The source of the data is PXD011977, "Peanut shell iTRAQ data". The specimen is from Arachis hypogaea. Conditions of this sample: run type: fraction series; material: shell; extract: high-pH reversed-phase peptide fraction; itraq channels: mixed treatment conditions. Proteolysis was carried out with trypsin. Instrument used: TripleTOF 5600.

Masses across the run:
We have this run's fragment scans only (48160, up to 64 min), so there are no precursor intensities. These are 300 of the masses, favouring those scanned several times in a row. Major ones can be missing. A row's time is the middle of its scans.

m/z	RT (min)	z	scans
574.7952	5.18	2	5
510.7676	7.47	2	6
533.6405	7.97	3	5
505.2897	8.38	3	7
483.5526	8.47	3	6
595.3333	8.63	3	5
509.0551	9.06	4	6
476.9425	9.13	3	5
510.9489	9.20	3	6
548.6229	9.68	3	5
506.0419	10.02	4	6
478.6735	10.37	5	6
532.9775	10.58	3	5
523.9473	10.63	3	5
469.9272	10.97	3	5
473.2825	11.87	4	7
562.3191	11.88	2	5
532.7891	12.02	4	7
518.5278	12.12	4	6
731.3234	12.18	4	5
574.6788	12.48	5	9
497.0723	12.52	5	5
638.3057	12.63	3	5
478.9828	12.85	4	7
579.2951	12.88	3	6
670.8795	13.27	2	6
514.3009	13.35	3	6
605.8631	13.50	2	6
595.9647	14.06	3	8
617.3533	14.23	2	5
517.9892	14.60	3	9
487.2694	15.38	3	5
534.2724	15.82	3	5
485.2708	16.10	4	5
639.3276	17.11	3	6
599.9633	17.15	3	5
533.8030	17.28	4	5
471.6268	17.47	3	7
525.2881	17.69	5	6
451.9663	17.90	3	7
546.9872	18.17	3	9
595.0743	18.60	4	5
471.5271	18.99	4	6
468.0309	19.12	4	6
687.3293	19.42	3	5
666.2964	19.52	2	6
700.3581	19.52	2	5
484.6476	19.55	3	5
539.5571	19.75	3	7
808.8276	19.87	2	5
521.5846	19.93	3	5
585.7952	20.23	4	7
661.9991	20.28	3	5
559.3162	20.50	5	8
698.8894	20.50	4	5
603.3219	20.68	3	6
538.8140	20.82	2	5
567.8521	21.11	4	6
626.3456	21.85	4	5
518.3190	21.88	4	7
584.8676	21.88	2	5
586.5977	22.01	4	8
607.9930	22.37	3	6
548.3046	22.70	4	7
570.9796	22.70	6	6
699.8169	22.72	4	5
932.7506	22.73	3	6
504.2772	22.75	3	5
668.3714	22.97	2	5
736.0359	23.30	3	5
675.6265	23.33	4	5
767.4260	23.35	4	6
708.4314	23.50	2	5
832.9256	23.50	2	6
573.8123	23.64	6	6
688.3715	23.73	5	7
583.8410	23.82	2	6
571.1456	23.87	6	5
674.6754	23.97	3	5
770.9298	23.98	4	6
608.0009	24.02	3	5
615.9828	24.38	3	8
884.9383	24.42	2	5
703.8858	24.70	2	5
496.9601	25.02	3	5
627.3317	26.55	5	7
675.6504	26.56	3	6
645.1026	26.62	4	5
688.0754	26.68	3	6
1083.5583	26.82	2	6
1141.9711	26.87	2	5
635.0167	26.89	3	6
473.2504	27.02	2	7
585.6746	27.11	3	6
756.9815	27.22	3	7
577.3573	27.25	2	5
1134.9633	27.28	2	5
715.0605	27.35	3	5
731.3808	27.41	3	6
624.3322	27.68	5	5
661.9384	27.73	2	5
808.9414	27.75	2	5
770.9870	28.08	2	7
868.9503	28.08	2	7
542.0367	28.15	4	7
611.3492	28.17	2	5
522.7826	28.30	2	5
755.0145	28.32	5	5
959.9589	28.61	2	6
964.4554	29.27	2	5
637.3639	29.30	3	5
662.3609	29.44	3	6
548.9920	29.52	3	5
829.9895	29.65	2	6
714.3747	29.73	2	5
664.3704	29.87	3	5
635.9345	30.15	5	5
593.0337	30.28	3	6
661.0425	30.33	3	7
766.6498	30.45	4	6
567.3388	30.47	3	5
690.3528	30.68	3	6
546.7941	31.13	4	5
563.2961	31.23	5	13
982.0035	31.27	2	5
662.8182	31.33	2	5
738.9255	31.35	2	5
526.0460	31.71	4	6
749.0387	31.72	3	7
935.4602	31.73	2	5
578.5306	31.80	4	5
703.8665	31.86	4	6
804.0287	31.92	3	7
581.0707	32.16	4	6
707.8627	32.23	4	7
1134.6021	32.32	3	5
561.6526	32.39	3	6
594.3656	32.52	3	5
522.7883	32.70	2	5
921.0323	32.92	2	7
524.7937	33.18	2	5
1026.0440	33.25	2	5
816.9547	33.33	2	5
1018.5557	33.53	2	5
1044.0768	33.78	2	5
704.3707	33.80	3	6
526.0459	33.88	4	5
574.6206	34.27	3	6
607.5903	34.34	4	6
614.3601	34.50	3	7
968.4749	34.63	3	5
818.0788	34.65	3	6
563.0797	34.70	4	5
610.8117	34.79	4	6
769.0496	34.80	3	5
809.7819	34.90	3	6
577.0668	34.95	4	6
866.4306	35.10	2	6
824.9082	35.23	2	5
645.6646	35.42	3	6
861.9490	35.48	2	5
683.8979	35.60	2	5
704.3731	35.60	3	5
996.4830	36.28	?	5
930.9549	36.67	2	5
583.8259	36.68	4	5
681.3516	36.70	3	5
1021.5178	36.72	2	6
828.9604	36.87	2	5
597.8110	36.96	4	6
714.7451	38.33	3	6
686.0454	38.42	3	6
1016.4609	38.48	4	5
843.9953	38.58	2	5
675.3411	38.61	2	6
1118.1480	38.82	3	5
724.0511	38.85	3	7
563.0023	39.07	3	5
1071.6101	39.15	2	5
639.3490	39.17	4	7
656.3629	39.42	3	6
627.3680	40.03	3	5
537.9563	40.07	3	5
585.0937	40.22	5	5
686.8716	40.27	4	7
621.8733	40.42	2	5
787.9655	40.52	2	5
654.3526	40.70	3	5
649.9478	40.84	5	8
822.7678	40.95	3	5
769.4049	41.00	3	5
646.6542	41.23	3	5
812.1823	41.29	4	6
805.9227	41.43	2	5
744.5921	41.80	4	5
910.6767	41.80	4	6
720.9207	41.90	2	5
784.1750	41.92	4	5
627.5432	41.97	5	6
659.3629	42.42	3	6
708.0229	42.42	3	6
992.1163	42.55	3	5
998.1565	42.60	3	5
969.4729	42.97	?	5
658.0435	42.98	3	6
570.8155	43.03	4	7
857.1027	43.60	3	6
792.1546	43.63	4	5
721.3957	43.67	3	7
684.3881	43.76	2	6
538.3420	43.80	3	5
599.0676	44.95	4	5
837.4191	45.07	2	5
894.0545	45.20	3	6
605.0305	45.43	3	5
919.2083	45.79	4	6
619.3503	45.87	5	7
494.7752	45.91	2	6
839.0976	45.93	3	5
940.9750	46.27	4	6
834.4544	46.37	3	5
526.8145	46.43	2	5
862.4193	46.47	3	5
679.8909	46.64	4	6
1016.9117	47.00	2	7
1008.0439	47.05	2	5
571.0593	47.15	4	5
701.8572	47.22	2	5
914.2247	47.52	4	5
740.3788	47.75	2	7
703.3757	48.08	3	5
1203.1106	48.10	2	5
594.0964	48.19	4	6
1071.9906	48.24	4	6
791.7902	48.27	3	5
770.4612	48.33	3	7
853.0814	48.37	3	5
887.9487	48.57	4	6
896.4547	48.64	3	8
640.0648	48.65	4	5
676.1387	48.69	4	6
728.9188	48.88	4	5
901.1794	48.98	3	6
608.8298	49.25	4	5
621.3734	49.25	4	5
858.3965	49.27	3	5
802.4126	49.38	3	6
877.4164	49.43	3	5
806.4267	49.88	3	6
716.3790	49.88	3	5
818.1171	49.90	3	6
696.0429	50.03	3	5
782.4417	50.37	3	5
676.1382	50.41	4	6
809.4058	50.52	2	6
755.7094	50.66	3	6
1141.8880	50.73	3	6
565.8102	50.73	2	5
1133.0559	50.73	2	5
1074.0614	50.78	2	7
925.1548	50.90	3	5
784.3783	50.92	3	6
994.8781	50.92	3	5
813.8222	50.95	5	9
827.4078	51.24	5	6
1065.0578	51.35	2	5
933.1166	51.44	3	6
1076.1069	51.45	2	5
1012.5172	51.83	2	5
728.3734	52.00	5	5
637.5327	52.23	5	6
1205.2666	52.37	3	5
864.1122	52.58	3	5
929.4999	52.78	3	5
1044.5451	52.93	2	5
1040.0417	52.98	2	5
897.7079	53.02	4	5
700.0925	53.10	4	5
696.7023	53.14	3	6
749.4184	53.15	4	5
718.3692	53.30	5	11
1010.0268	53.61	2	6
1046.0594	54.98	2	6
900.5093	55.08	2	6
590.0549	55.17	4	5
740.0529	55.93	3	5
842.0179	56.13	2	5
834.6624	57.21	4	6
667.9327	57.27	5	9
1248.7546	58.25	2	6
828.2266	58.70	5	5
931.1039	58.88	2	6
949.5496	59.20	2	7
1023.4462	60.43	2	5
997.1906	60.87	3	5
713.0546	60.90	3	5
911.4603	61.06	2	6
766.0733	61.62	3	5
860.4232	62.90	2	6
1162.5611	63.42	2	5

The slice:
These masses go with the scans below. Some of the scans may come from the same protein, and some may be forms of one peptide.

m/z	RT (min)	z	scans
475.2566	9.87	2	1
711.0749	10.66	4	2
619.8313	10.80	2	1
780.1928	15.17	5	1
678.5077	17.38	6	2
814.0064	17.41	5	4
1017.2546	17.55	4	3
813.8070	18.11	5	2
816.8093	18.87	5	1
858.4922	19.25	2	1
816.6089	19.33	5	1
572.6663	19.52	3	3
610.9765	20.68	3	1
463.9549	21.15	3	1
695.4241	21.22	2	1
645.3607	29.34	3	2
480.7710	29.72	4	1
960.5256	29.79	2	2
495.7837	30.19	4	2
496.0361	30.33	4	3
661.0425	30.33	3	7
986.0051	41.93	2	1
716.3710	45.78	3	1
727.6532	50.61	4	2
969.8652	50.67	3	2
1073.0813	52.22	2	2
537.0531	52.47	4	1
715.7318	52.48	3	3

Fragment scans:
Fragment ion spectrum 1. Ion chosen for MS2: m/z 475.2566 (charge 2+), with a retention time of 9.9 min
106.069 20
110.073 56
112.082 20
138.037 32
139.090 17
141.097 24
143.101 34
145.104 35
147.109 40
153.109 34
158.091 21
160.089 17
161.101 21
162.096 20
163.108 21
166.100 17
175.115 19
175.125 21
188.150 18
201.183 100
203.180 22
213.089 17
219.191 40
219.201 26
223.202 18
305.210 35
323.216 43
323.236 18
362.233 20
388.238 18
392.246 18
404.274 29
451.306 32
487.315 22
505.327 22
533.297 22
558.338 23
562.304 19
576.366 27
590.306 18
Rank 1: unknown

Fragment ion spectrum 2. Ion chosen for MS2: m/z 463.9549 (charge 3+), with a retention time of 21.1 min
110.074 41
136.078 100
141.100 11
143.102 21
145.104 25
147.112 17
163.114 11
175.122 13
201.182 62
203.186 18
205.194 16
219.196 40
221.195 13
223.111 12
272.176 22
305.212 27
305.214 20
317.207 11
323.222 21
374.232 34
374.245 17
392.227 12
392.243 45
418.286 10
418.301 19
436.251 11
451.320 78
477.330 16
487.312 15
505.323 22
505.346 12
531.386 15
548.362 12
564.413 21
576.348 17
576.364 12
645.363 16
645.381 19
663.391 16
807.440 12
Rank 1: (itraq8)-SLASYIK(itraq8)
Est. probability: 99%
Competing matches: none
Protein: Aminopeptidase (Ahy_A08g038721, A0A445BU74)
Explained peaks:
| m/z | ion |
|---|---|
| 451.320 | y1 |
| 564.413 | y2 |
| 392.243 | b1 |
| 505.323 | b2 |
| 576.364 | b3 |
| 663.391 | b4 |
| 487.312 | b2-H2O |
| 645.381 | b4-H2O |
| 477.330 | a2 |
| 548.362 | a3 |
| 136.078 | imm. Y |
| 305.212 | cleaved tag |

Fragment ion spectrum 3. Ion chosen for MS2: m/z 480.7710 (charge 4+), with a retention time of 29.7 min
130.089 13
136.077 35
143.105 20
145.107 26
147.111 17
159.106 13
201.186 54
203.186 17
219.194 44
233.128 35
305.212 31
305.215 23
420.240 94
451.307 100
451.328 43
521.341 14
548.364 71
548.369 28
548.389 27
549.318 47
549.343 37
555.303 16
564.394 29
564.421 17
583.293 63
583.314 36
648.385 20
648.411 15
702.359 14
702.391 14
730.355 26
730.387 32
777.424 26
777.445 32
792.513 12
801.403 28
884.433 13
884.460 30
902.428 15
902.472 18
Rank 1: (itraq8)-DYFATPYPLPK(itraq8)
Est. probability: 95%
Competing matches: none
Protein: Aminopeptidase (Ahy_A08g038721, A0A445BU74)
Explained peaks:
| m/z | ion |
|---|---|
| 548.369 | y2 |
| 420.240 | b1 |
| 583.293 | b2 |
| 801.403 | b4 |
| 902.472 | b5 |
| 884.433 | b5-H2O |
| 555.303 | a2 |
| 136.077 | imm. Y |
| 305.212 | cleaved tag |

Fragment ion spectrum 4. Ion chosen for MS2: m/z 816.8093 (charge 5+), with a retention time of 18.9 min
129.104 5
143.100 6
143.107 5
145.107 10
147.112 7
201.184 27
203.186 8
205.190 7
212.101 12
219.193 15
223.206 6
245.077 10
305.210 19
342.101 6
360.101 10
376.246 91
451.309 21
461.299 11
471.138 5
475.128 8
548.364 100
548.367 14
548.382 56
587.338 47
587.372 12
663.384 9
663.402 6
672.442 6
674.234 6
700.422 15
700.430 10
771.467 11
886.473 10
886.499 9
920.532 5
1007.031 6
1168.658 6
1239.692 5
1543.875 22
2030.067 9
Rank 1: (itraq8)-APNLAN(deam)AGPK(itraq8)PESSSIAQDDEDVDETGVDPK(itraq8)
Est. probability: 85%
Competing matches: none
Protein: a variant or close relative of NAC-A/B domain-containing protein (Ahy_A06g028770, A0A444YQD3)
Explained peaks:
| m/z | ion |
|---|---|
| 451.309 | y1 |
| 548.367 | y2 |
| 663.402 | y3 |
| 920.532 | y6 |
| 376.246 | b1 |
| 587.338 | b3 |
| 700.430 | b4 |
| 771.467 | b5 |
| 886.499 | b6 |
| 1543.875 | b10 |
| 1007.031 | b15-H2O²⁺ |
| 360.101 | int DDE |
| 475.128 | int DDED |
| 305.210 | cleaved tag |

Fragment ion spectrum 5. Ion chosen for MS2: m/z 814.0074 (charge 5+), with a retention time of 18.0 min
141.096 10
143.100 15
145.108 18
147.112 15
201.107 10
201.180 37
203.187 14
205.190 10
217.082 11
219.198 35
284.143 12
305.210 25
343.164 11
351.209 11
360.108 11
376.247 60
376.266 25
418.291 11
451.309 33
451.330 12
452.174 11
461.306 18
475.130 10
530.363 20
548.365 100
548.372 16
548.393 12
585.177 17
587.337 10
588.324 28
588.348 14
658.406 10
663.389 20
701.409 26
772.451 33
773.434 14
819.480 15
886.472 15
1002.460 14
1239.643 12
Rank 1: (itraq8)-APN(deam)LANAGPK(itraq8)PESSSVAQDDEDVDETGVDPK(itraq8)
Est. probability: 55%
Competing matches: none
Protein: NAC-A/B domain-containing protein (Ahy_A06g028770, A0A444YQD3), if the peptide is right
Explained peaks:
| m/z | ion |
|---|---|
| 451.309 | y1 |
| 548.372 | y2 |
| 663.389 | y3 |
| 819.480 | y5 |
| 376.247 | b1 |
| 588.324 | b3 |
| 701.409 | b4 |
| 772.451 | b5 |
| 886.472 | b6 |
| 475.130 | int DDED |
| 305.210 | cleaved tag |

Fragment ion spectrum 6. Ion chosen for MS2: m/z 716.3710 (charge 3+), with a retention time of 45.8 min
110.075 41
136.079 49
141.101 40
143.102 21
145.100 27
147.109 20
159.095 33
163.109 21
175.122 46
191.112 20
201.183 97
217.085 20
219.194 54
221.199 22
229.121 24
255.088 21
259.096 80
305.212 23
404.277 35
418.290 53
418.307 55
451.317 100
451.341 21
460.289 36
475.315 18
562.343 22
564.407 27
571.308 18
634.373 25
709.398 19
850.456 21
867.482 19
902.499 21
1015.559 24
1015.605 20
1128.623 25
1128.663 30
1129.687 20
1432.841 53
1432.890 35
Rank 1: (itraq8)-VASFINASDSSEIVFTR
Est. probability: 90%
Competing matches: none
Protein: cysteine desulfurase (Ahy_A02g009109, A0A445EFU9)
Explained peaks:
| m/z | ion |
|---|---|
| 175.122 | y1 |
| 404.277 | b1 |
| 475.315 | b2 |
| 562.343 | b3 |
| 305.212 | cleaved tag |

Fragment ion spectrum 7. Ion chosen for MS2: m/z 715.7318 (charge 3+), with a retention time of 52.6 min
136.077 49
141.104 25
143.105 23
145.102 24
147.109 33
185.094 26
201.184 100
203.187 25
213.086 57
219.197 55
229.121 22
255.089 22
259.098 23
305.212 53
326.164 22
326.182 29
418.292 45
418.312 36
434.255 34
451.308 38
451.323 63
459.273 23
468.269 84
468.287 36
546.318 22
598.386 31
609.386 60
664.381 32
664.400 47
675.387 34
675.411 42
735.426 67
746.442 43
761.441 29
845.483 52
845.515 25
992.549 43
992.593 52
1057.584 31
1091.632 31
Rank 1: (itraq8)-IAADAVPDLVDYFK(itraq8)
Est. probability: 99%
Competing matches: none
Protein: Aminopeptidase (Ahy_A08g038721, A0A445BU74)
Explained peaks:
| m/z | ion |
|---|---|
| 451.323 | y1 |
| 598.386 | y2 |
| 761.441 | y3 |
| 418.292 | b1 |
| 675.387 | b4 |
| 746.442 | b5 |
| 845.515 | b6 |
| 1057.584 | b8 |
| 136.077 | imm. Y |
| 305.212 | cleaved tag |

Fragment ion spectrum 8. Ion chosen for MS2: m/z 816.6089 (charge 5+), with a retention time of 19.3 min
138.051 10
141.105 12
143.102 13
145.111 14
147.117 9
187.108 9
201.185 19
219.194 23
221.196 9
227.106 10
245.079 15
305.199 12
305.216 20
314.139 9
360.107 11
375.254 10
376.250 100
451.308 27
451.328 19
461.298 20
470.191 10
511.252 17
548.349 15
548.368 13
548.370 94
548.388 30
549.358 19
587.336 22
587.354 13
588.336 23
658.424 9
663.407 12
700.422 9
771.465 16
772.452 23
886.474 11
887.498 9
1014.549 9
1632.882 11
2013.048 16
Against scan 4, this peptide measures about 1.00 Da lighter. Recurring here: that scan's b1, b4, b5, y2 and y3.
Rank 1: (itraq8)-APNLANAGPK(itraq8)PESSSIAQDDEDVDETGVDPK(itraq8)
Est. probability: 60%
Competing matches: none
Protein: a variant or close relative of NAC-A/B domain-containing protein (Ahy_A06g028770, A0A444YQD3), if the peptide is right
Explained peaks:
| m/z | ion |
|---|---|
| 548.370 | y2 |
| 663.407 | y3 |
| 376.250 | b1 |
| 587.354 | b3 |
| 700.422 | b4 |
| 771.465 | b5 |
| 2013.048 | b15-NH3 |

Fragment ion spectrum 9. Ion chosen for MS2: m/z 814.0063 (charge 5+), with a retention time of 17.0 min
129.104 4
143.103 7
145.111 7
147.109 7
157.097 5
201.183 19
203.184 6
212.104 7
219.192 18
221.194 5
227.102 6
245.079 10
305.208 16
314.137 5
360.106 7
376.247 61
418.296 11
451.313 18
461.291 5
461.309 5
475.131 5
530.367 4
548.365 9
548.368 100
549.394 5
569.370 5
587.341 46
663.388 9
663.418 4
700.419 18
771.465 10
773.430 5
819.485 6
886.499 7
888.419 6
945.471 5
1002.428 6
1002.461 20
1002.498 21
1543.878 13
Rank 1: (itraq8)-APNLAN(deam)AGPK(itraq8)PESSSVAQDDEDVDETGVDPK(itraq8)
Est. probability: 85%
Competing matches: none
Protein: NAC-A/B domain-containing protein (Ahy_A06g028770, A0A444YQD3)
Explained peaks:
| m/z | ion |
|---|---|
| 451.313 | y1 |
| 548.368 | y2 |
| 663.388 | y3 |
| 819.485 | y5 |
| 376.247 | b1 |
| 587.341 | b3 |
| 700.419 | b4 |
| 771.465 | b5 |
| 886.499 | b6 |
| 1543.878 | b10 |
| 157.097 | int GV |
| 227.102 | int PE |
| 305.208 | cleaved tag |

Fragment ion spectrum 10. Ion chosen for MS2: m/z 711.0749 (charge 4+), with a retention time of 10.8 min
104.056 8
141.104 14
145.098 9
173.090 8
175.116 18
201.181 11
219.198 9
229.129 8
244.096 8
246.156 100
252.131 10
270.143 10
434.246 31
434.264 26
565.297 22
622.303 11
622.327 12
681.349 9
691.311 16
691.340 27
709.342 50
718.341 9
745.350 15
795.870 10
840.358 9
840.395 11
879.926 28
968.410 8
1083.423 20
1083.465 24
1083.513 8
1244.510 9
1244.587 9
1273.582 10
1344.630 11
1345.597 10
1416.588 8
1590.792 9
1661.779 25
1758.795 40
Rank 1: (itraq8)-EMGSMQDPATAGASQSNREEVDAR
Est. probability: 90%
Competing matches: none
Protein: RRM domain-containing protein (Ahy_A03g010582, A0A445DMT5)
Explained peaks:
| m/z | ion |
|---|---|
| 175.116 | y1 |
| 246.156 | y2 |
| 718.341 | y6 |
| 745.350 | y14²⁺ |
| 795.870 | y15²⁺ |
| 1661.779 | y16 |
| 879.926 | y17²⁺ |
| 565.297 | b2 |
| 622.327 | b3 |
| 709.342 | b4 |
| 840.395 | b5 |
| 1083.465 | b7 |
| 229.129 | y2-NH3 |
| 1273.582 | y11-NH3 |
| 1344.630 | y12-NH3 |
| 691.340 | b4-H2O |
| 681.349 | a4 |
| 145.098 | int AT-CO |
| 173.090 | int AT |
| 252.131 | int PAT-H2O |
| 270.143 | int PAT |
| 104.056 | imm. M |

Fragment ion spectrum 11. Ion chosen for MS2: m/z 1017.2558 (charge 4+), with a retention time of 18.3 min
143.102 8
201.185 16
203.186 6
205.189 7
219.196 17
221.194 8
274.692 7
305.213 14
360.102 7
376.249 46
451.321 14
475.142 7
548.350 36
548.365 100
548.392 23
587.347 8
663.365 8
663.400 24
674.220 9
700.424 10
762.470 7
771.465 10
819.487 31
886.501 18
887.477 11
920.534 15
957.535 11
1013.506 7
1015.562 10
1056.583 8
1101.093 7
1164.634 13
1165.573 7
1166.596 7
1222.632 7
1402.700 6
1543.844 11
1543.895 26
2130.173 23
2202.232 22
The same neutral mass as scan 9, at another charge. The peaks in common include scan 9's b4, b5, b6, b10, y1, y2, y3 and y5.
Rank 1: (itraq8)-APNLAN(deam)AGPK(itraq8)PESSSVAQDDEDVDETGVDPK(itraq8)
Est. probability: 99%
Competing matches: none
Protein: NAC-A/B domain-containing protein (Ahy_A06g028770, A0A444YQD3)
Explained peaks:
| m/z | ion |
|---|---|
| 451.321 | y1 |
| 548.365 | y2 |
| 274.692 | y2²⁺ |
| 663.400 | y3 |
| 762.470 | y4 |
| 819.487 | y5 |
| 920.534 | y6 |
| 376.249 | b1 |
| 587.347 | b3 |
| 700.424 | b4 |
| 771.465 | b5 |
| 886.501 | b6 |
| 957.535 | b7 |
| 1543.895 | b10 |
| 2130.173 | b16 |
| 1101.093 | b17²⁺ |
| 1222.632 | b19²⁺ |
| 1056.583 | b16-H2O²⁺ |
| 360.102 | int DDE |
| 305.213 | cleaved tag |

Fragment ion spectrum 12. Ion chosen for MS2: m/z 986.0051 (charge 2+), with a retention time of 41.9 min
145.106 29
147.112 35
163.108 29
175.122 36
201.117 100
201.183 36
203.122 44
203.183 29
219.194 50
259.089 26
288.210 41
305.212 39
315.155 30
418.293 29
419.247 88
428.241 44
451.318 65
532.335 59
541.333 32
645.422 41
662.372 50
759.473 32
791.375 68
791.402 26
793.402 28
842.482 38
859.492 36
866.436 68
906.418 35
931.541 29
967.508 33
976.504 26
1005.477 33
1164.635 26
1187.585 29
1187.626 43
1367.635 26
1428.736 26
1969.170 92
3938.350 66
Rank 1: (itraq8)-IWSQFVN(deam)ESTEGLR
Est. probability: 80%
Competing matches: none
Protein: Aminopeptidase (Ahy_A08g038721, A0A445BU74), if the peptide is right
Explained peaks:
| m/z | ion |
|---|---|
| 175.122 | y1 |
| 791.402 | y7 |
| 906.418 | y8 |
| 1005.477 | y9 |
| 1367.635 | y12 |
| 418.293 | b1 |
| 305.212 | cleaved tag |

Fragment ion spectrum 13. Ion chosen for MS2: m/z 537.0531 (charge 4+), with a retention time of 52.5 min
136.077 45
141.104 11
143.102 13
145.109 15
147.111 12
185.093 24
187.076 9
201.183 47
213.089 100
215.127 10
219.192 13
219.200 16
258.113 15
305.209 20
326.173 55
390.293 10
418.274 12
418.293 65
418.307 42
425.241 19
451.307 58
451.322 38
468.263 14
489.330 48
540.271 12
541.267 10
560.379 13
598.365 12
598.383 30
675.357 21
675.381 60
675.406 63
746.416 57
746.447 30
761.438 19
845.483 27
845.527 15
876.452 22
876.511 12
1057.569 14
Same neutral mass as scan 7, at another charge and at about the same time. Shared peaks include that scan's b1, b5, b8, y1, y2 and y3.
Rank 1: (itraq8)-IAADAVPDLVDYFK(itraq8)
Est. probability: 99%
Competing matches: none
Protein: Aminopeptidase (Ahy_A08g038721, A0A445BU74)
Explained peaks:
| m/z | ion |
|---|---|
| 451.322 | y1 |
| 598.383 | y2 |
| 761.438 | y3 |
| 418.293 | b1 |
| 489.330 | b2 |
| 560.379 | b3 |
| 675.406 | b4 |
| 746.447 | b5 |
| 845.483 | b6 |
| 1057.569 | b8 |
| 390.293 | a1 |
| 136.077 | imm. Y |
| 305.209 | cleaved tag |

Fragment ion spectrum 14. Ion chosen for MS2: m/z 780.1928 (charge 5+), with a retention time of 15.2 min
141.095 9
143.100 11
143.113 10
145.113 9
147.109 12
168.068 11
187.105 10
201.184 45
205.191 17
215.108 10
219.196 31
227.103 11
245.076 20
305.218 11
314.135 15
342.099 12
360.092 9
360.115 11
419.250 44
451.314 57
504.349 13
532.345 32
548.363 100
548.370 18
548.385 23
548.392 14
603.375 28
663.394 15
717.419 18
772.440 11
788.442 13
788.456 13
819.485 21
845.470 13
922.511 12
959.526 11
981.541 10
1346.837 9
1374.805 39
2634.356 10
Compared with scan 11, the neutral mass is about 169.07 Da lighter. Recurring here: that scan's y1, y2, y3 and y5. Shifted by that mass: scan 11's b6 to 717.419 (b4 here), b7 to 788.456 (b5 here), b10 to 1374.805 (b8 here).
Rank 1: (itraq8)-NLANAGPK(itraq8)PESSSVAQDDEDVDETGVDPK(itraq8)
Est. probability: 90%
Competing matches: none
Protein: NAC-A/B domain-containing protein (Ahy_A06g028770, A0A444YQD3)
Explained peaks:
| m/z | ion |
|---|---|
| 451.314 | y1 |
| 548.370 | y2 |
| 663.394 | y3 |
| 819.485 | y5 |
| 419.250 | b1 |
| 532.345 | b2 |
| 603.375 | b3 |
| 717.419 | b4 |
| 788.456 | b5 |
| 845.470 | b6 |
| 1374.805 | b8 |
| 2634.356 | b20 |
| 922.511 | b13-H2O²⁺ |
| 504.349 | a2 |
| 1346.837 | a8 |
| 227.103 | int PE |
| 245.076 | int DE |
| 314.135 | int PES |

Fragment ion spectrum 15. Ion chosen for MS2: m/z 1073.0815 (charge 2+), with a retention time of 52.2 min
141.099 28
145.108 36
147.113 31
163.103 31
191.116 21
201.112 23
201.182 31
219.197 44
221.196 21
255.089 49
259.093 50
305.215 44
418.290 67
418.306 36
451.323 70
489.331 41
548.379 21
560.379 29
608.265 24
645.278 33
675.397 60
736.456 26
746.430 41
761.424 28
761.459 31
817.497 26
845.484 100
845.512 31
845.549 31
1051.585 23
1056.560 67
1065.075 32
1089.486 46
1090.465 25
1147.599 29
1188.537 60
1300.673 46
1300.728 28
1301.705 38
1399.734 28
The same neutral mass as scan 7, at another charge and at about the same time. Shared peaks include scan 7's b1, b4, b5, b6, y1 and y3.
Rank 1: (itraq8)-IAADAVPDLVDYFK(itraq8)
Est. probability: 90%
Competing matches: none
Protein: Aminopeptidase (Ahy_A08g038721, A0A445BU74)
Explained peaks:
| m/z | ion |
|---|---|
| 451.323 | y1 |
| 761.459 | y3 |
| 1300.728 | y8 |
| 418.290 | b1 |
| 489.331 | b2 |
| 560.379 | b3 |
| 675.397 | b4 |
| 746.430 | b5 |
| 845.512 | b6 |
| 305.215 | cleaved tag |

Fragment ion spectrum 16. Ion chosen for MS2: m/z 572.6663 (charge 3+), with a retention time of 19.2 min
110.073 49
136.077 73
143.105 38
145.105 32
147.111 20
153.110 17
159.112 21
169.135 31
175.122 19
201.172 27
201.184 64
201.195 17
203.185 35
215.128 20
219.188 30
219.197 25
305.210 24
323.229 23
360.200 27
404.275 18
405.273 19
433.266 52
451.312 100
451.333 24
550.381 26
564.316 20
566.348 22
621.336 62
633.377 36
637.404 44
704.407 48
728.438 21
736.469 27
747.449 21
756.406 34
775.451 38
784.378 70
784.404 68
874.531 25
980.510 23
Rank 1: (itraq8)-QMGYPVVSVK(itraq8)
Est. probability: 99%
Competing matches: none
Protein: Aminopeptidase (Ahy_A08g038721, A0A445BU74)
Explained peaks:
| m/z | ion |
|---|---|
| 451.312 | y1 |
| 550.381 | y2 |
| 637.404 | y3 |
| 736.469 | y4 |
| 433.266 | b1 |
| 564.316 | b2 |
| 621.336 | b3 |
| 784.404 | b4 |
| 980.510 | b6 |
| 633.377 | y9-H2O²⁺ |
| 405.273 | a1 |
| 136.077 | imm. Y |
| 305.210 | cleaved tag |

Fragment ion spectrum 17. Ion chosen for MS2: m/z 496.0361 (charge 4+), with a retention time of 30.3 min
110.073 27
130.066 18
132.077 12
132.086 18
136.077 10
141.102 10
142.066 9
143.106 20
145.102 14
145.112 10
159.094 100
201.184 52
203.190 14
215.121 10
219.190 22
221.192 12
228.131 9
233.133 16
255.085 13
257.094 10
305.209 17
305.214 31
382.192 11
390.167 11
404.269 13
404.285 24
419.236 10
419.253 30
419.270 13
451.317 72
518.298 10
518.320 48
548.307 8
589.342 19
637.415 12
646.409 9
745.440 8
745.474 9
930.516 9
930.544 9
Rank 1: (itraq8)-VNINANWVESVK(itraq8)
Est. probability: 90%
Competing matches: (itraq8)-VNINANWVQSVK(itraq8) picked at isotope +1 (prob. 5%)
Protein: Aminopeptidase (Ahy_A08g038721, A0A445BU74) (or a close relative)
Explained peaks, assuming the first:
| m/z | ion |
|---|---|
| 451.317 | y1 |
| 637.415 | y3 |
| 404.285 | b1 |
| 518.320 | b2 |
| 745.440 | b4 |
| 930.544 | b6 |
| 159.094 | imm. W |
| 305.209 | cleaved tag |

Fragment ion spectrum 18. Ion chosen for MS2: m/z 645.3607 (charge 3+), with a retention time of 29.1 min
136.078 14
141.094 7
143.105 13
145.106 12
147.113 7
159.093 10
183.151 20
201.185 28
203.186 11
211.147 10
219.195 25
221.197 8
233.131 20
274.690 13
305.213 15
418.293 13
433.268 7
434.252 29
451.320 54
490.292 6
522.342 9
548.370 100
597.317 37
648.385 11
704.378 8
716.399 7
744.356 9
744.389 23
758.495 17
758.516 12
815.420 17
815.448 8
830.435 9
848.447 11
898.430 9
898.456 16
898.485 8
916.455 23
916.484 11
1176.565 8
Rank 1: (itraq8)-EYFATPYPLPK(itraq8)
Est. probability: 99%
Competing matches: none
Protein: a variant or close relative of Aminopeptidase (Ahy_A08g038721, A0A445BU74)
Explained peaks:
| m/z | ion |
|---|---|
| 451.320 | y1 |
| 548.370 | y2 |
| 274.690 | y2²⁺ |
| 758.516 | y4 |
| 434.252 | b1 |
| 597.317 | b2 |
| 744.389 | b3 |
| 815.420 | b4 |
| 916.484 | b5 |
| 1176.565 | b7 |
| 898.456 | b5-H2O |
| 716.399 | a3 |
| 136.078 | imm. Y |
| 305.213 | cleaved tag |

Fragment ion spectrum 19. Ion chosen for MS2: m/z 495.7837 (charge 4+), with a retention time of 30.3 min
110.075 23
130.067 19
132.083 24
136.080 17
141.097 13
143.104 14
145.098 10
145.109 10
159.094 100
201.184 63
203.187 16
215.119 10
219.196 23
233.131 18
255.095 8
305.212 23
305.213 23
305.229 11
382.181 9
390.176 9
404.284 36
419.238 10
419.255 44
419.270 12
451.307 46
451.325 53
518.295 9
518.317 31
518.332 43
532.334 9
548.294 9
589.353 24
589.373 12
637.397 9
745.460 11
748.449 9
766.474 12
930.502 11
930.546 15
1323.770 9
Rank 1: (itraq8)-VNINANWVQSVK(itraq8)
Est. probability: 90%
Competing matches: none
Protein: Aminopeptidase (Ahy_A08g038721, A0A445BU74)
Explained peaks:
| m/z | ion |
|---|---|
| 451.325 | y1 |
| 404.284 | b1 |
| 518.332 | b2 |
| 745.460 | b4 |
| 930.546 | b6 |
| 748.449 | y4-NH3 |
| 159.094 | imm. W |

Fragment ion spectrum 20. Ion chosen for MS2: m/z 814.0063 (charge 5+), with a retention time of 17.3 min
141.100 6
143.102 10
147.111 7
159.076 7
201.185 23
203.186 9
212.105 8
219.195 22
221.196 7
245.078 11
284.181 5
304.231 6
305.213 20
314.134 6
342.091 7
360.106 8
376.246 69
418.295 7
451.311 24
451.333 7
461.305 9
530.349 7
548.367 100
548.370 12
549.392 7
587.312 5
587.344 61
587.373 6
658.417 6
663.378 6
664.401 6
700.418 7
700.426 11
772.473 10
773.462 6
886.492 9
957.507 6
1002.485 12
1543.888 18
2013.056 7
Same precursor as scan 9 and at about the same time. Recurring here: that scan's b1, b3, b4, b6, b10, y1 and y2.
Rank 1: (itraq8)-APNLAN(deam)AGPK(itraq8)PESSSVAQDDEDVDETGVDPK(itraq8)
Est. probability: 60%
Competing matches: none
Protein: NAC-A/B domain-containing protein (Ahy_A06g028770, A0A444YQD3), if the peptide is right
Explained peaks:
| m/z | ion |
|---|---|
| 451.311 | y1 |
| 548.370 | y2 |
| 376.246 | b1 |
| 587.344 | b3 |
| 700.426 | b4 |
| 886.492 | b6 |
| 957.507 | b7 |
| 1543.888 | b10 |
| 2013.056 | b15-H2O |
| 314.134 | int PES |
| 658.417 | int AGPK(itraq8) |
| 305.213 | cleaved tag |

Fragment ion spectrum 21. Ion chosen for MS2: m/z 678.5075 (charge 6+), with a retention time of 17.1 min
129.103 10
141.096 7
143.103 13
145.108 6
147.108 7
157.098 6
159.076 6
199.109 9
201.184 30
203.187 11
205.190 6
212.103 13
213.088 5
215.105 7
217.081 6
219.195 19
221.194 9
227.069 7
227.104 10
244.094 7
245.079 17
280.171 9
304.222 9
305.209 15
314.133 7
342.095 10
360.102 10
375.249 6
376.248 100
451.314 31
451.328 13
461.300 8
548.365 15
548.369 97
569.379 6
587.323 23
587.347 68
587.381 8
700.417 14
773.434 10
Rank 1: (itraq8)-APNLANAGPK(itraq8)PESSSVAQDDEDVDETGVDPK(itraq8) picked at isotope +1
Est. probability: 30%
Competing matches: (itraq8)-APNLAN(deam)AGPK(itraq8)PESSSVAQDDEDVDETGVDPK(itraq8) (prob. 20%)
Protein: NAC-A/B domain-containing protein (Ahy_A06g028770, A0A444YQD3), if the peptide is right
Explained peaks, assuming the first:
| m/z | ion |
|---|---|
| 451.314 | y1 |
| 548.369 | y2 |
| 376.248 | b1 |
| 587.347 | b3 |
| 700.417 | b4 |
| 129.103 | int GV-CO |
| 157.098 | int GV |
| 159.076 | int TG |
| 212.103 | int PN |
| 213.088 | int DP |
| 217.081 | int ES |
| 244.094 | int QD |
| 314.133 | int PES |
| 360.102 | int DDE |
| 587.381 | int GPK(itraq8) |
| 305.209 | cleaved tag |

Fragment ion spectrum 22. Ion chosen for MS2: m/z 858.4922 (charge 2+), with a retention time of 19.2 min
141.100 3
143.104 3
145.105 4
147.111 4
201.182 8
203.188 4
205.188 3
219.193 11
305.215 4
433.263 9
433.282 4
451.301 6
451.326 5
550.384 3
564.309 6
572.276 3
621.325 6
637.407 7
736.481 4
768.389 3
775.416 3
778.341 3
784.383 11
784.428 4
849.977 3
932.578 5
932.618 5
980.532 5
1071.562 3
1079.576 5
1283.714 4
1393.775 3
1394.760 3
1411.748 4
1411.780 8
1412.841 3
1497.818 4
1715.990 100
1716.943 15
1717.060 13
The same neutral mass as scan 16, at another charge and at about the same time. The peaks in common include scan 16's b1, b2, b3, b6, y2, y3 and y4.
Rank 1: (itraq8)-QMGYPVVSVK(itraq8)
Est. probability: 99%
Competing matches: none
Protein: Aminopeptidase (Ahy_A08g038721, A0A445BU74)
Explained peaks:
| m/z | ion |
|---|---|
| 451.326 | y1 |
| 550.384 | y2 |
| 637.407 | y3 |
| 736.481 | y4 |
| 932.618 | y6 |
| 1283.714 | y9 |
| 433.263 | b1 |
| 564.309 | b2 |
| 621.325 | b3 |
| 784.383 | b4 |
| 980.532 | b6 |
| 1079.576 | b7 |
| 849.977 | precursor-NH3²⁺ |
| 1715.990 | precursor |

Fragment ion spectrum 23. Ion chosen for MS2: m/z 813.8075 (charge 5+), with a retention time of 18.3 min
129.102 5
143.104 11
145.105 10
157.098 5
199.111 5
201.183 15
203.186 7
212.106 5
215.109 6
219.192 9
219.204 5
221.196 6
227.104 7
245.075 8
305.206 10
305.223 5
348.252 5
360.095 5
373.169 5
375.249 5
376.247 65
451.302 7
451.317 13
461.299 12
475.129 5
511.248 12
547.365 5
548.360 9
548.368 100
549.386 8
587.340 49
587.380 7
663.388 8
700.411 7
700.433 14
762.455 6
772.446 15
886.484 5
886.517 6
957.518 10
Compared with scan 11, this peptide measures about 0.99 Da lighter. Shared peaks include that scan's b1, b3, b4, y1, y2, y3 and y4.
Rank 1: (itraq8)-APNLANAGPK(itraq8)PESSSVAQDDEDVDETGVDPK(itraq8)
Est. probability: 60%
Competing matches: none
Protein: NAC-A/B domain-containing protein (Ahy_A06g028770, A0A444YQD3), if the peptide is right
Explained peaks:
| m/z | ion |
|---|---|
| 451.317 | y1 |
| 548.368 | y2 |
| 663.388 | y3 |
| 762.455 | y4 |
| 376.247 | b1 |
| 587.340 | b3 |
| 700.433 | b4 |
| 348.252 | a1 |
| 245.075 | int DE |
| 373.169 | int TGVD |
| 475.129 | int DDED |
| 587.380 | int GPK(itraq8) |

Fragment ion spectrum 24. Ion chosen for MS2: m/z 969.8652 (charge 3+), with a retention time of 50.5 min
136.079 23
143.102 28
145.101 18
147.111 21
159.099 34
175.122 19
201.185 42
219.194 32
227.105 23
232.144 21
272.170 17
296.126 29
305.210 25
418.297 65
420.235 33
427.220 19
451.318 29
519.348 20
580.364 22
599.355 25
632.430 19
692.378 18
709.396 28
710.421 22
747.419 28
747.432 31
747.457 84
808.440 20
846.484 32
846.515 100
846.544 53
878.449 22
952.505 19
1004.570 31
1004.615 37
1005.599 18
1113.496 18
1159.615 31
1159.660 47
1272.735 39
Rank 1: (itraq8)-ITLDVPSELVALSNM(ox)PVVEEK(itraq8)
Est. probability: 99%
Competing matches: none
Protein: Aminopeptidase (Ahy_A08g038721, A0A445BU74)
Explained peaks:
| m/z | ion |
|---|---|
| 451.318 | y1 |
| 580.364 | y2 |
| 709.396 | y3 |
| 418.297 | b1 |
| 519.348 | b2 |
| 632.430 | b3 |
| 747.457 | b4 |
| 846.515 | b5 |
| 1159.660 | b8 |
| 1272.735 | b9 |
| 692.378 | y3-NH3 |
| 427.220 | int PSEL |
| 305.210 | cleaved tag |

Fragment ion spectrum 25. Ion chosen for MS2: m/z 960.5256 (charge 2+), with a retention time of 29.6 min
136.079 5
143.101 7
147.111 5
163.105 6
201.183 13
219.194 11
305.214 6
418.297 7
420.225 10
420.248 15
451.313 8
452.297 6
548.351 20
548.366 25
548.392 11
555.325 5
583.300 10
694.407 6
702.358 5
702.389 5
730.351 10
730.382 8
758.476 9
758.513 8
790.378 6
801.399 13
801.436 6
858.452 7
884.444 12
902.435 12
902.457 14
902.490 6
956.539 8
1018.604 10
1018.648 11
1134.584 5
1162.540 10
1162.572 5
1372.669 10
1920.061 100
Same neutral mass as scan 3, in a different charge state and at about the same time. Shared peaks include scan 3's b2, b4, b5 and y2.
Rank 1: (itraq8)-DYFATPYPLPK(itraq8)
Est. probability: 99%
Competing matches: none
Protein: Aminopeptidase (Ahy_A08g038721, A0A445BU74)
Explained peaks:
| m/z | ion |
|---|---|
| 451.313 | y1 |
| 548.366 | y2 |
| 758.513 | y4 |
| 1018.604 | y6 |
| 583.300 | b2 |
| 730.382 | b3 |
| 801.399 | b4 |
| 902.457 | b5 |
| 1162.572 | b7 |
| 884.444 | b5-H2O |
| 702.389 | a3 |
| 1920.061 | precursor |
| 305.214 | cleaved tag |

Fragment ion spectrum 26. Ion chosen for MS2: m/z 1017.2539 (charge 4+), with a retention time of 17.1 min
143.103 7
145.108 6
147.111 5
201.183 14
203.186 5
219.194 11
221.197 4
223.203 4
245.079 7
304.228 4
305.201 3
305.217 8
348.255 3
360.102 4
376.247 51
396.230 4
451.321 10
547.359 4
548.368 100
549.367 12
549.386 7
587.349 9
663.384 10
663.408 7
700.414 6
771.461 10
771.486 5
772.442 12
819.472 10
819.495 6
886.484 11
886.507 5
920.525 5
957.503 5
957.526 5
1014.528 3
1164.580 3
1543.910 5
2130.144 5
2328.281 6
The same precursor as scan 11. Recurring here: scan 11's b7, b10, b16, y1, y2, y3, y5 and y6.
Rank 1: (itraq8)-APNLAN(deam)AGPK(itraq8)PESSSVAQDDEDVDETGVDPK(itraq8)
Est. probability: 90%
Competing matches: none
Protein: NAC-A/B domain-containing protein (Ahy_A06g028770, A0A444YQD3)
Explained peaks:
| m/z | ion |
|---|---|
| 451.321 | y1 |
| 548.368 | y2 |
| 663.408 | y3 |
| 819.495 | y5 |
| 920.525 | y6 |
| 376.247 | b1 |
| 587.349 | b3 |
| 771.461 | b5 |
| 886.484 | b6 |
| 957.526 | b7 |
| 1543.910 | b10 |
| 772.442 | b10²⁺ |
| 2130.144 | b16 |
| 348.255 | a1 |
| 360.102 | int DDE |
| 549.367 | y2 isotope |

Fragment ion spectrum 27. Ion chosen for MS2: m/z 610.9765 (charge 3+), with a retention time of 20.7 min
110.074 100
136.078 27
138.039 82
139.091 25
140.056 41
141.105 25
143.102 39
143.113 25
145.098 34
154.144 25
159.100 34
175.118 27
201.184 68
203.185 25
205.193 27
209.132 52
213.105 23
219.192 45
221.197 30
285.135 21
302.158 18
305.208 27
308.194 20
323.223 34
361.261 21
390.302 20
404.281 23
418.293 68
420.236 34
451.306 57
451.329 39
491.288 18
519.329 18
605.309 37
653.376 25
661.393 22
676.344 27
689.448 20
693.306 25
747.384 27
Rank 1: unknown

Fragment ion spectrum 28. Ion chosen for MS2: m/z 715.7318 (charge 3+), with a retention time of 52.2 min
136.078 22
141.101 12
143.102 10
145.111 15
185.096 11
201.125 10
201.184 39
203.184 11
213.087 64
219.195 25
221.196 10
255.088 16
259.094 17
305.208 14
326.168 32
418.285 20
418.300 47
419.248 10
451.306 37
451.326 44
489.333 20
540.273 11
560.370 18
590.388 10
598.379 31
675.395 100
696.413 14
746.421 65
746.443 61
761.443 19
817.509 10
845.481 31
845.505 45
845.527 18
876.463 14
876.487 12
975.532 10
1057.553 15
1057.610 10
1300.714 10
Same precursor as scan 7 and at about the same time. Recurring here: scan 7's b1, b4, b5, b6, y1, y2 and y3.
Rank 1: (itraq8)-IAADAVPDLVDYFK(itraq8)
Est. probability: 99%
Competing matches: none
Protein: Aminopeptidase (Ahy_A08g038721, A0A445BU74)
Explained peaks:
| m/z | ion |
|---|---|
| 451.326 | y1 |
| 598.379 | y2 |
| 761.443 | y3 |
| 876.487 | y4 |
| 975.532 | y5 |
| 1300.714 | y8 |
| 418.300 | b1 |
| 489.333 | b2 |
| 560.370 | b3 |
| 675.395 | b4 |
| 746.443 | b5 |
| 845.505 | b6 |
| 817.509 | a6 |
| 213.087 | int PD |
| 326.168 | int PDL |
| 136.078 | imm. Y |

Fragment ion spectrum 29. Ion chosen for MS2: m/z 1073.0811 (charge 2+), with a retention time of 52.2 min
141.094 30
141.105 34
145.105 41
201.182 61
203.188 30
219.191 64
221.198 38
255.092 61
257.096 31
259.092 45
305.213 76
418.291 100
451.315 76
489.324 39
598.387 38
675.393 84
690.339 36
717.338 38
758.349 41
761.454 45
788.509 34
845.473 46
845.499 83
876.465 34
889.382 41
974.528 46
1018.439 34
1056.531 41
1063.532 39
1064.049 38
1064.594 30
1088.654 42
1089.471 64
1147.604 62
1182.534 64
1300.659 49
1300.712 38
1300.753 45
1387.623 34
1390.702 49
Same precursor as scan 15 and at about the same time. Shared peaks include that scan's b1, b2, b4, b6, y1, y3 and y8.
Rank 1: (itraq8)-IAADAVPDLVDYFK(itraq8)
Est. probability: 90%
Competing matches: none
Protein: Aminopeptidase (Ahy_A08g038721, A0A445BU74)
Explained peaks:
| m/z | ion |
|---|---|
| 451.315 | y1 |
| 598.387 | y2 |
| 761.454 | y3 |
| 876.465 | y4 |
| 1300.712 | y8 |
| 418.291 | b1 |
| 489.324 | b2 |
| 675.393 | b4 |
| 845.499 | b6 |
| 1064.594 | precursor-NH3²⁺ |
| 305.213 | cleaved tag |

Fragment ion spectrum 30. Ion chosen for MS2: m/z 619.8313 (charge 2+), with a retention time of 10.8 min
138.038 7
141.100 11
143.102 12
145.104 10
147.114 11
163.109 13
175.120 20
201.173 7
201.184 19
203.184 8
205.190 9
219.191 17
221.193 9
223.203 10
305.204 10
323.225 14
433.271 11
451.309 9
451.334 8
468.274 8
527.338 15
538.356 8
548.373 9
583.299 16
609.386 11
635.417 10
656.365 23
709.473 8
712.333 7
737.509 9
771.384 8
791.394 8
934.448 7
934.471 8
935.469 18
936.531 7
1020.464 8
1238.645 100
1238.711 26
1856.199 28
Rank 1: (itraq8)-YDEPLAAR
Est. probability: 98%
Competing matches: none
Protein: Aminopeptidase (Ahy_A08g038721, A0A445BU74)
Explained peaks:
| m/z | ion |
|---|---|
| 175.120 | y1 |
| 527.338 | y5 |
| 656.365 | y6 |
| 771.384 | y7 |
| 468.274 | b1 |
| 583.299 | b2 |
| 712.333 | b3 |
| 791.394 | b4-H2O |

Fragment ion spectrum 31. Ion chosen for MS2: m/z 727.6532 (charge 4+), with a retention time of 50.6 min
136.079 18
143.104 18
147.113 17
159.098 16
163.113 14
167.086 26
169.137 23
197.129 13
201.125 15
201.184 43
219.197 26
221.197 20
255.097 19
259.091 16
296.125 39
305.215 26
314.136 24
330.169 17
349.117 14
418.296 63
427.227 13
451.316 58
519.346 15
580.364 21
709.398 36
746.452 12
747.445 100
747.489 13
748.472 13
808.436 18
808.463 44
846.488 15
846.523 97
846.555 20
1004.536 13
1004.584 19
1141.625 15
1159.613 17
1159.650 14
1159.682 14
Same neutral mass as scan 24, at another charge and at about the same time. Shared peaks include scan 24's b1, b2, b4, b5, b8, y1, y2 and y3.
Rank 1: (itraq8)-ITLDVPSELVALSNM(ox)PVVEEK(itraq8)
Est. probability: 99%
Competing matches: none
Protein: Aminopeptidase (Ahy_A08g038721, A0A445BU74)
Explained peaks:
| m/z | ion |
|---|---|
| 451.316 | y1 |
| 580.364 | y2 |
| 709.398 | y3 |
| 808.463 | y4 |
| 1004.584 | y6 |
| 418.296 | b1 |
| 519.346 | b2 |
| 747.445 | b4 |
| 846.523 | b5 |
| 1159.650 | b8 |
| 1141.625 | b8-H2O |
| 197.129 | int VP |
| 201.125 | int LS |
| 259.091 | int EE |
| 296.125 | int PSE-H2O |
| 314.136 | int PSE |
| 349.117 | int SNM(ox) |

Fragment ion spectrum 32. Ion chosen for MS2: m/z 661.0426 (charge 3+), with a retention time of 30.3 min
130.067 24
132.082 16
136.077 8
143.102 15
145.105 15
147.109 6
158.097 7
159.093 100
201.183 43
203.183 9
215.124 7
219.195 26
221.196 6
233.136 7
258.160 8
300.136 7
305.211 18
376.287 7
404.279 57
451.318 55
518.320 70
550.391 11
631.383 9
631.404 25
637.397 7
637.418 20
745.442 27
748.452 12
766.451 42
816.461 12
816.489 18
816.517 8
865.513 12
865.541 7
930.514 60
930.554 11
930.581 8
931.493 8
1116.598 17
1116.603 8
The same neutral mass as scan 17, in a different charge state and at about the same time. Recurring here: that scan's b1, b2, b4, y1 and y3.
Rank 1: (itraq8)-VNINANWVESVK(itraq8)
Est. probability: 99%
Competing matches: none
Protein: Aminopeptidase (Ahy_A08g038721, A0A445BU74) (or a close relative)
Explained peaks:
| m/z | ion |
|---|---|
| 451.318 | y1 |
| 550.391 | y2 |
| 637.418 | y3 |
| 766.451 | y4 |
| 865.541 | y5 |
| 404.279 | b1 |
| 518.320 | b2 |
| 631.404 | b3 |
| 745.442 | b4 |
| 816.489 | b5 |
| 930.514 | b6 |
| 1116.603 | b7 |
| 748.452 | y4-H2O |
| 376.287 | a1 |
| 159.093 | imm. W |
| 305.211 | cleaved tag |

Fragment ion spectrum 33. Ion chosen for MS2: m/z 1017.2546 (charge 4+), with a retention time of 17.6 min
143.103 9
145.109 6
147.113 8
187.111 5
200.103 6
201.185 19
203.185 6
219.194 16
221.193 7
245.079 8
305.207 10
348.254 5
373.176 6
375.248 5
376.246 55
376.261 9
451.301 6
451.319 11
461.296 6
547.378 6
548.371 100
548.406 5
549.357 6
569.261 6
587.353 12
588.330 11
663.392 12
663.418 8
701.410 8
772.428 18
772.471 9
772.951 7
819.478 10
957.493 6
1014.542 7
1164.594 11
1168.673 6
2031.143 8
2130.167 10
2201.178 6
The same precursor as scan 26 and at about the same time. A modification may sit on another residue here, which would move the fragments between the two sites. Shared peaks include that scan's b1, b16, y1, y2 and y5.
Rank 1: (itraq8)-APN(deam)LANAGPK(itraq8)PESSSVAQDDEDVDETGVDPK(itraq8)
Est. probability: 85%
Competing matches: none
Protein: NAC-A/B domain-containing protein (Ahy_A06g028770, A0A444YQD3)
Explained peaks:
| m/z | ion |
|---|---|
| 451.319 | y1 |
| 548.371 | y2 |
| 663.392 | y3 |
| 819.478 | y5 |
| 1164.594 | y8 |
| 376.246 | b1 |
| 588.330 | b3 |
| 701.410 | b4 |
| 1014.542 | b8 |
| 772.471 | b10²⁺ |
| 2130.167 | b16 |
| 2201.178 | b17 |
| 348.254 | a1 |
| 200.103 | int AQ |

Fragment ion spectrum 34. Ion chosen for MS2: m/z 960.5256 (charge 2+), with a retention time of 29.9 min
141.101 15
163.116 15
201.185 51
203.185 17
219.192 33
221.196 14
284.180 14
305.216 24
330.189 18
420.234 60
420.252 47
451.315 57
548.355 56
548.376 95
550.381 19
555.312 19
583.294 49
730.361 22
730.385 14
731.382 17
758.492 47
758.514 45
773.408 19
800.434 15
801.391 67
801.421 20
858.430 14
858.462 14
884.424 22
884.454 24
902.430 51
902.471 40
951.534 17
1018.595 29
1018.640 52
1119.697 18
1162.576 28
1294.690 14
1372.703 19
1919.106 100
Same precursor as scan 25 and at about the same time. Recurring here: scan 25's b2, b5, b7, y1, y2 and y4.
Rank 1: (itraq8)-DYFATPYPLPK(itraq8)
Est. probability: 99%
Competing matches: none
Protein: Aminopeptidase (Ahy_A08g038721, A0A445BU74)
Explained peaks:
| m/z | ion |
|---|---|
| 451.315 | y1 |
| 548.376 | y2 |
| 758.514 | y4 |
| 1018.640 | y6 |
| 420.234 | b1 |
| 583.294 | b2 |
| 730.361 | b3 |
| 801.421 | b4 |
| 902.471 | b5 |
| 1162.576 | b7 |
| 1372.703 | b9 |
| 884.454 | b5-H2O |
| 555.312 | a2 |
| 951.534 | precursor-H2O²⁺ |
| 305.216 | cleaved tag |

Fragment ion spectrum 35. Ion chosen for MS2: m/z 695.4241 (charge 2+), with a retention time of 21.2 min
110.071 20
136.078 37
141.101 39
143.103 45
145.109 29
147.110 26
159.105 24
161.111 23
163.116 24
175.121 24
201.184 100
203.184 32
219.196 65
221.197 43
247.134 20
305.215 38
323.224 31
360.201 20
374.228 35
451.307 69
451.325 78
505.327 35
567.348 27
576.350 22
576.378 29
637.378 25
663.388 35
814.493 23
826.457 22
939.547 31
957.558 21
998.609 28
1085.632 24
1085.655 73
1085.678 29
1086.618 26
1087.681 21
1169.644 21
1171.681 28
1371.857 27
Same neutral mass as scan 2, in a different charge state and at about the same time. The peaks in common include scan 2's b2, b4 and y1.
Rank 1: (itraq8)-SLASYIK(itraq8)
Est. probability: 98%
Competing matches: none
Protein: Aminopeptidase (Ahy_A08g038721, A0A445BU74)
Explained peaks:
| m/z | ion |
|---|---|
| 451.325 | y1 |
| 814.493 | y4 |
| 998.609 | y6 |
| 505.327 | b2 |
| 663.388 | b4 |
| 826.457 | b5 |
| 939.547 | b6 |
| 136.078 | imm. Y |

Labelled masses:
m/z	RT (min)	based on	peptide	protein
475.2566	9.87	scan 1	unassigned	-
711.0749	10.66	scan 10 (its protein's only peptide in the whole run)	(itraq8)-EMGSMQDPATAGASQSNREEVDAR	RRM domain-containing protein (A0A445DMT5) (rests on one peptide)
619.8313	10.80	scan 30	(itraq8)-YDEPLAAR	Aminopeptidase (A0A445BU74)
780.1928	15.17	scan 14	(itraq8)-NLANAGPK(itraq8)PESSSVAQDDEDVDETGVDPK(itraq8)	NAC-A/B domain-containing protein (A0A444YQD3)
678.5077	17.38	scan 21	(itraq8)-APNLANAGPK(itraq8)PESSSVAQDDEDVDETGVDPK(itraq8) picked at isotope +1 (only a guess)	NAC-A/B domain-containing protein (A0A444YQD3), if the peptide is right
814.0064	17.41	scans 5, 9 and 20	(itraq8)-APNLAN(deam)AGPK(itraq8)PESSSVAQDDEDVDETGVDPK(itraq8)	NAC-A/B domain-containing protein (A0A444YQD3)
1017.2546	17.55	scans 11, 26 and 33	(itraq8)-APNLAN(deam)AGPK(itraq8)PESSSVAQDDEDVDETGVDPK(itraq8)	NAC-A/B domain-containing protein (A0A444YQD3)
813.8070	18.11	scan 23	(itraq8)-APNLANAGPK(itraq8)PESSSVAQDDEDVDETGVDPK(itraq8) (uncertain)	NAC-A/B domain-containing protein (A0A444YQD3), if the peptide is right
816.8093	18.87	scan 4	(itraq8)-APNLAN(deam)AGPK(itraq8)PESSSIAQDDEDVDETGVDPK(itraq8)	a variant or close relative of NAC-A/B domain-containing protein (A0A444YQD3)
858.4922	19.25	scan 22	(itraq8)-QMGYPVVSVK(itraq8)	Aminopeptidase (A0A445BU74)
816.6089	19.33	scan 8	(itraq8)-APNLANAGPK(itraq8)PESSSIAQDDEDVDETGVDPK(itraq8) (uncertain)	a variant or close relative of NAC-A/B domain-containing protein (A0A444YQD3), if the peptide is right
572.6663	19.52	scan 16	(itraq8)-QMGYPVVSVK(itraq8)	Aminopeptidase (A0A445BU74)
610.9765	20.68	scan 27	unassigned	-
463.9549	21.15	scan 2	(itraq8)-SLASYIK(itraq8)	Aminopeptidase (A0A445BU74)
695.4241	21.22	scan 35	(itraq8)-SLASYIK(itraq8)	Aminopeptidase (A0A445BU74)
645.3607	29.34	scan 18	(itraq8)-EYFATPYPLPK(itraq8)	a variant or close relative of Aminopeptidase (A0A445BU74)
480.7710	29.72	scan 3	(itraq8)-DYFATPYPLPK(itraq8)	Aminopeptidase (A0A445BU74)
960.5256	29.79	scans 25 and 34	(itraq8)-DYFATPYPLPK(itraq8)	Aminopeptidase (A0A445BU74)
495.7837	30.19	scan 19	(itraq8)-VNINANWVQSVK(itraq8)	Aminopeptidase (A0A445BU74)
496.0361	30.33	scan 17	(itraq8)-VNINANWVESVK(itraq8)	Aminopeptidase (A0A445BU74) (or a close relative)
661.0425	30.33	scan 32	(itraq8)-VNINANWVESVK(itraq8)	Aminopeptidase (A0A445BU74) (or a close relative)
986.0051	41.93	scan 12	(itraq8)-IWSQFVN(deam)ESTEGLR (uncertain)	Aminopeptidase (A0A445BU74), if the peptide is right
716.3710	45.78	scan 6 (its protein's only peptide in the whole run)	(itraq8)-VASFINASDSSEIVFTR	cysteine desulfurase (A0A445EFU9) (rests on one peptide)
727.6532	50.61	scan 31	(itraq8)-ITLDVPSELVALSNM(ox)PVVEEK(itraq8)	Aminopeptidase (A0A445BU74)
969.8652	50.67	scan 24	(itraq8)-ITLDVPSELVALSNM(ox)PVVEEK(itraq8)	Aminopeptidase (A0A445BU74)
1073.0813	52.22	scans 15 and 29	(itraq8)-IAADAVPDLVDYFK(itraq8)	Aminopeptidase (A0A445BU74)
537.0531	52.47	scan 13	(itraq8)-IAADAVPDLVDYFK(itraq8)	Aminopeptidase (A0A445BU74)
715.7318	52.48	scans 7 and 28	(itraq8)-IAADAVPDLVDYFK(itraq8)	Aminopeptidase (A0A445BU74)

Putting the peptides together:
- Scans 2, 3, 7, 13, 15, 16, 17, 18, 19, 22, 24, 25, 28, 29, 30, 31, 32, 34 and 35: 9 peptides of Aminopeptidase (Ahy_A08g038721, A0A445BU74) or of its close relatives. Scan 12 may belong here too.
- Scans 4, 9, 11, 14, 26 and 33: 3 peptides of NAC-A/B domain-containing protein (Ahy_A06g028770, A0A444YQD3) or of its close relatives. Scans 5, 8, 20, 21 and 23 may belong here too.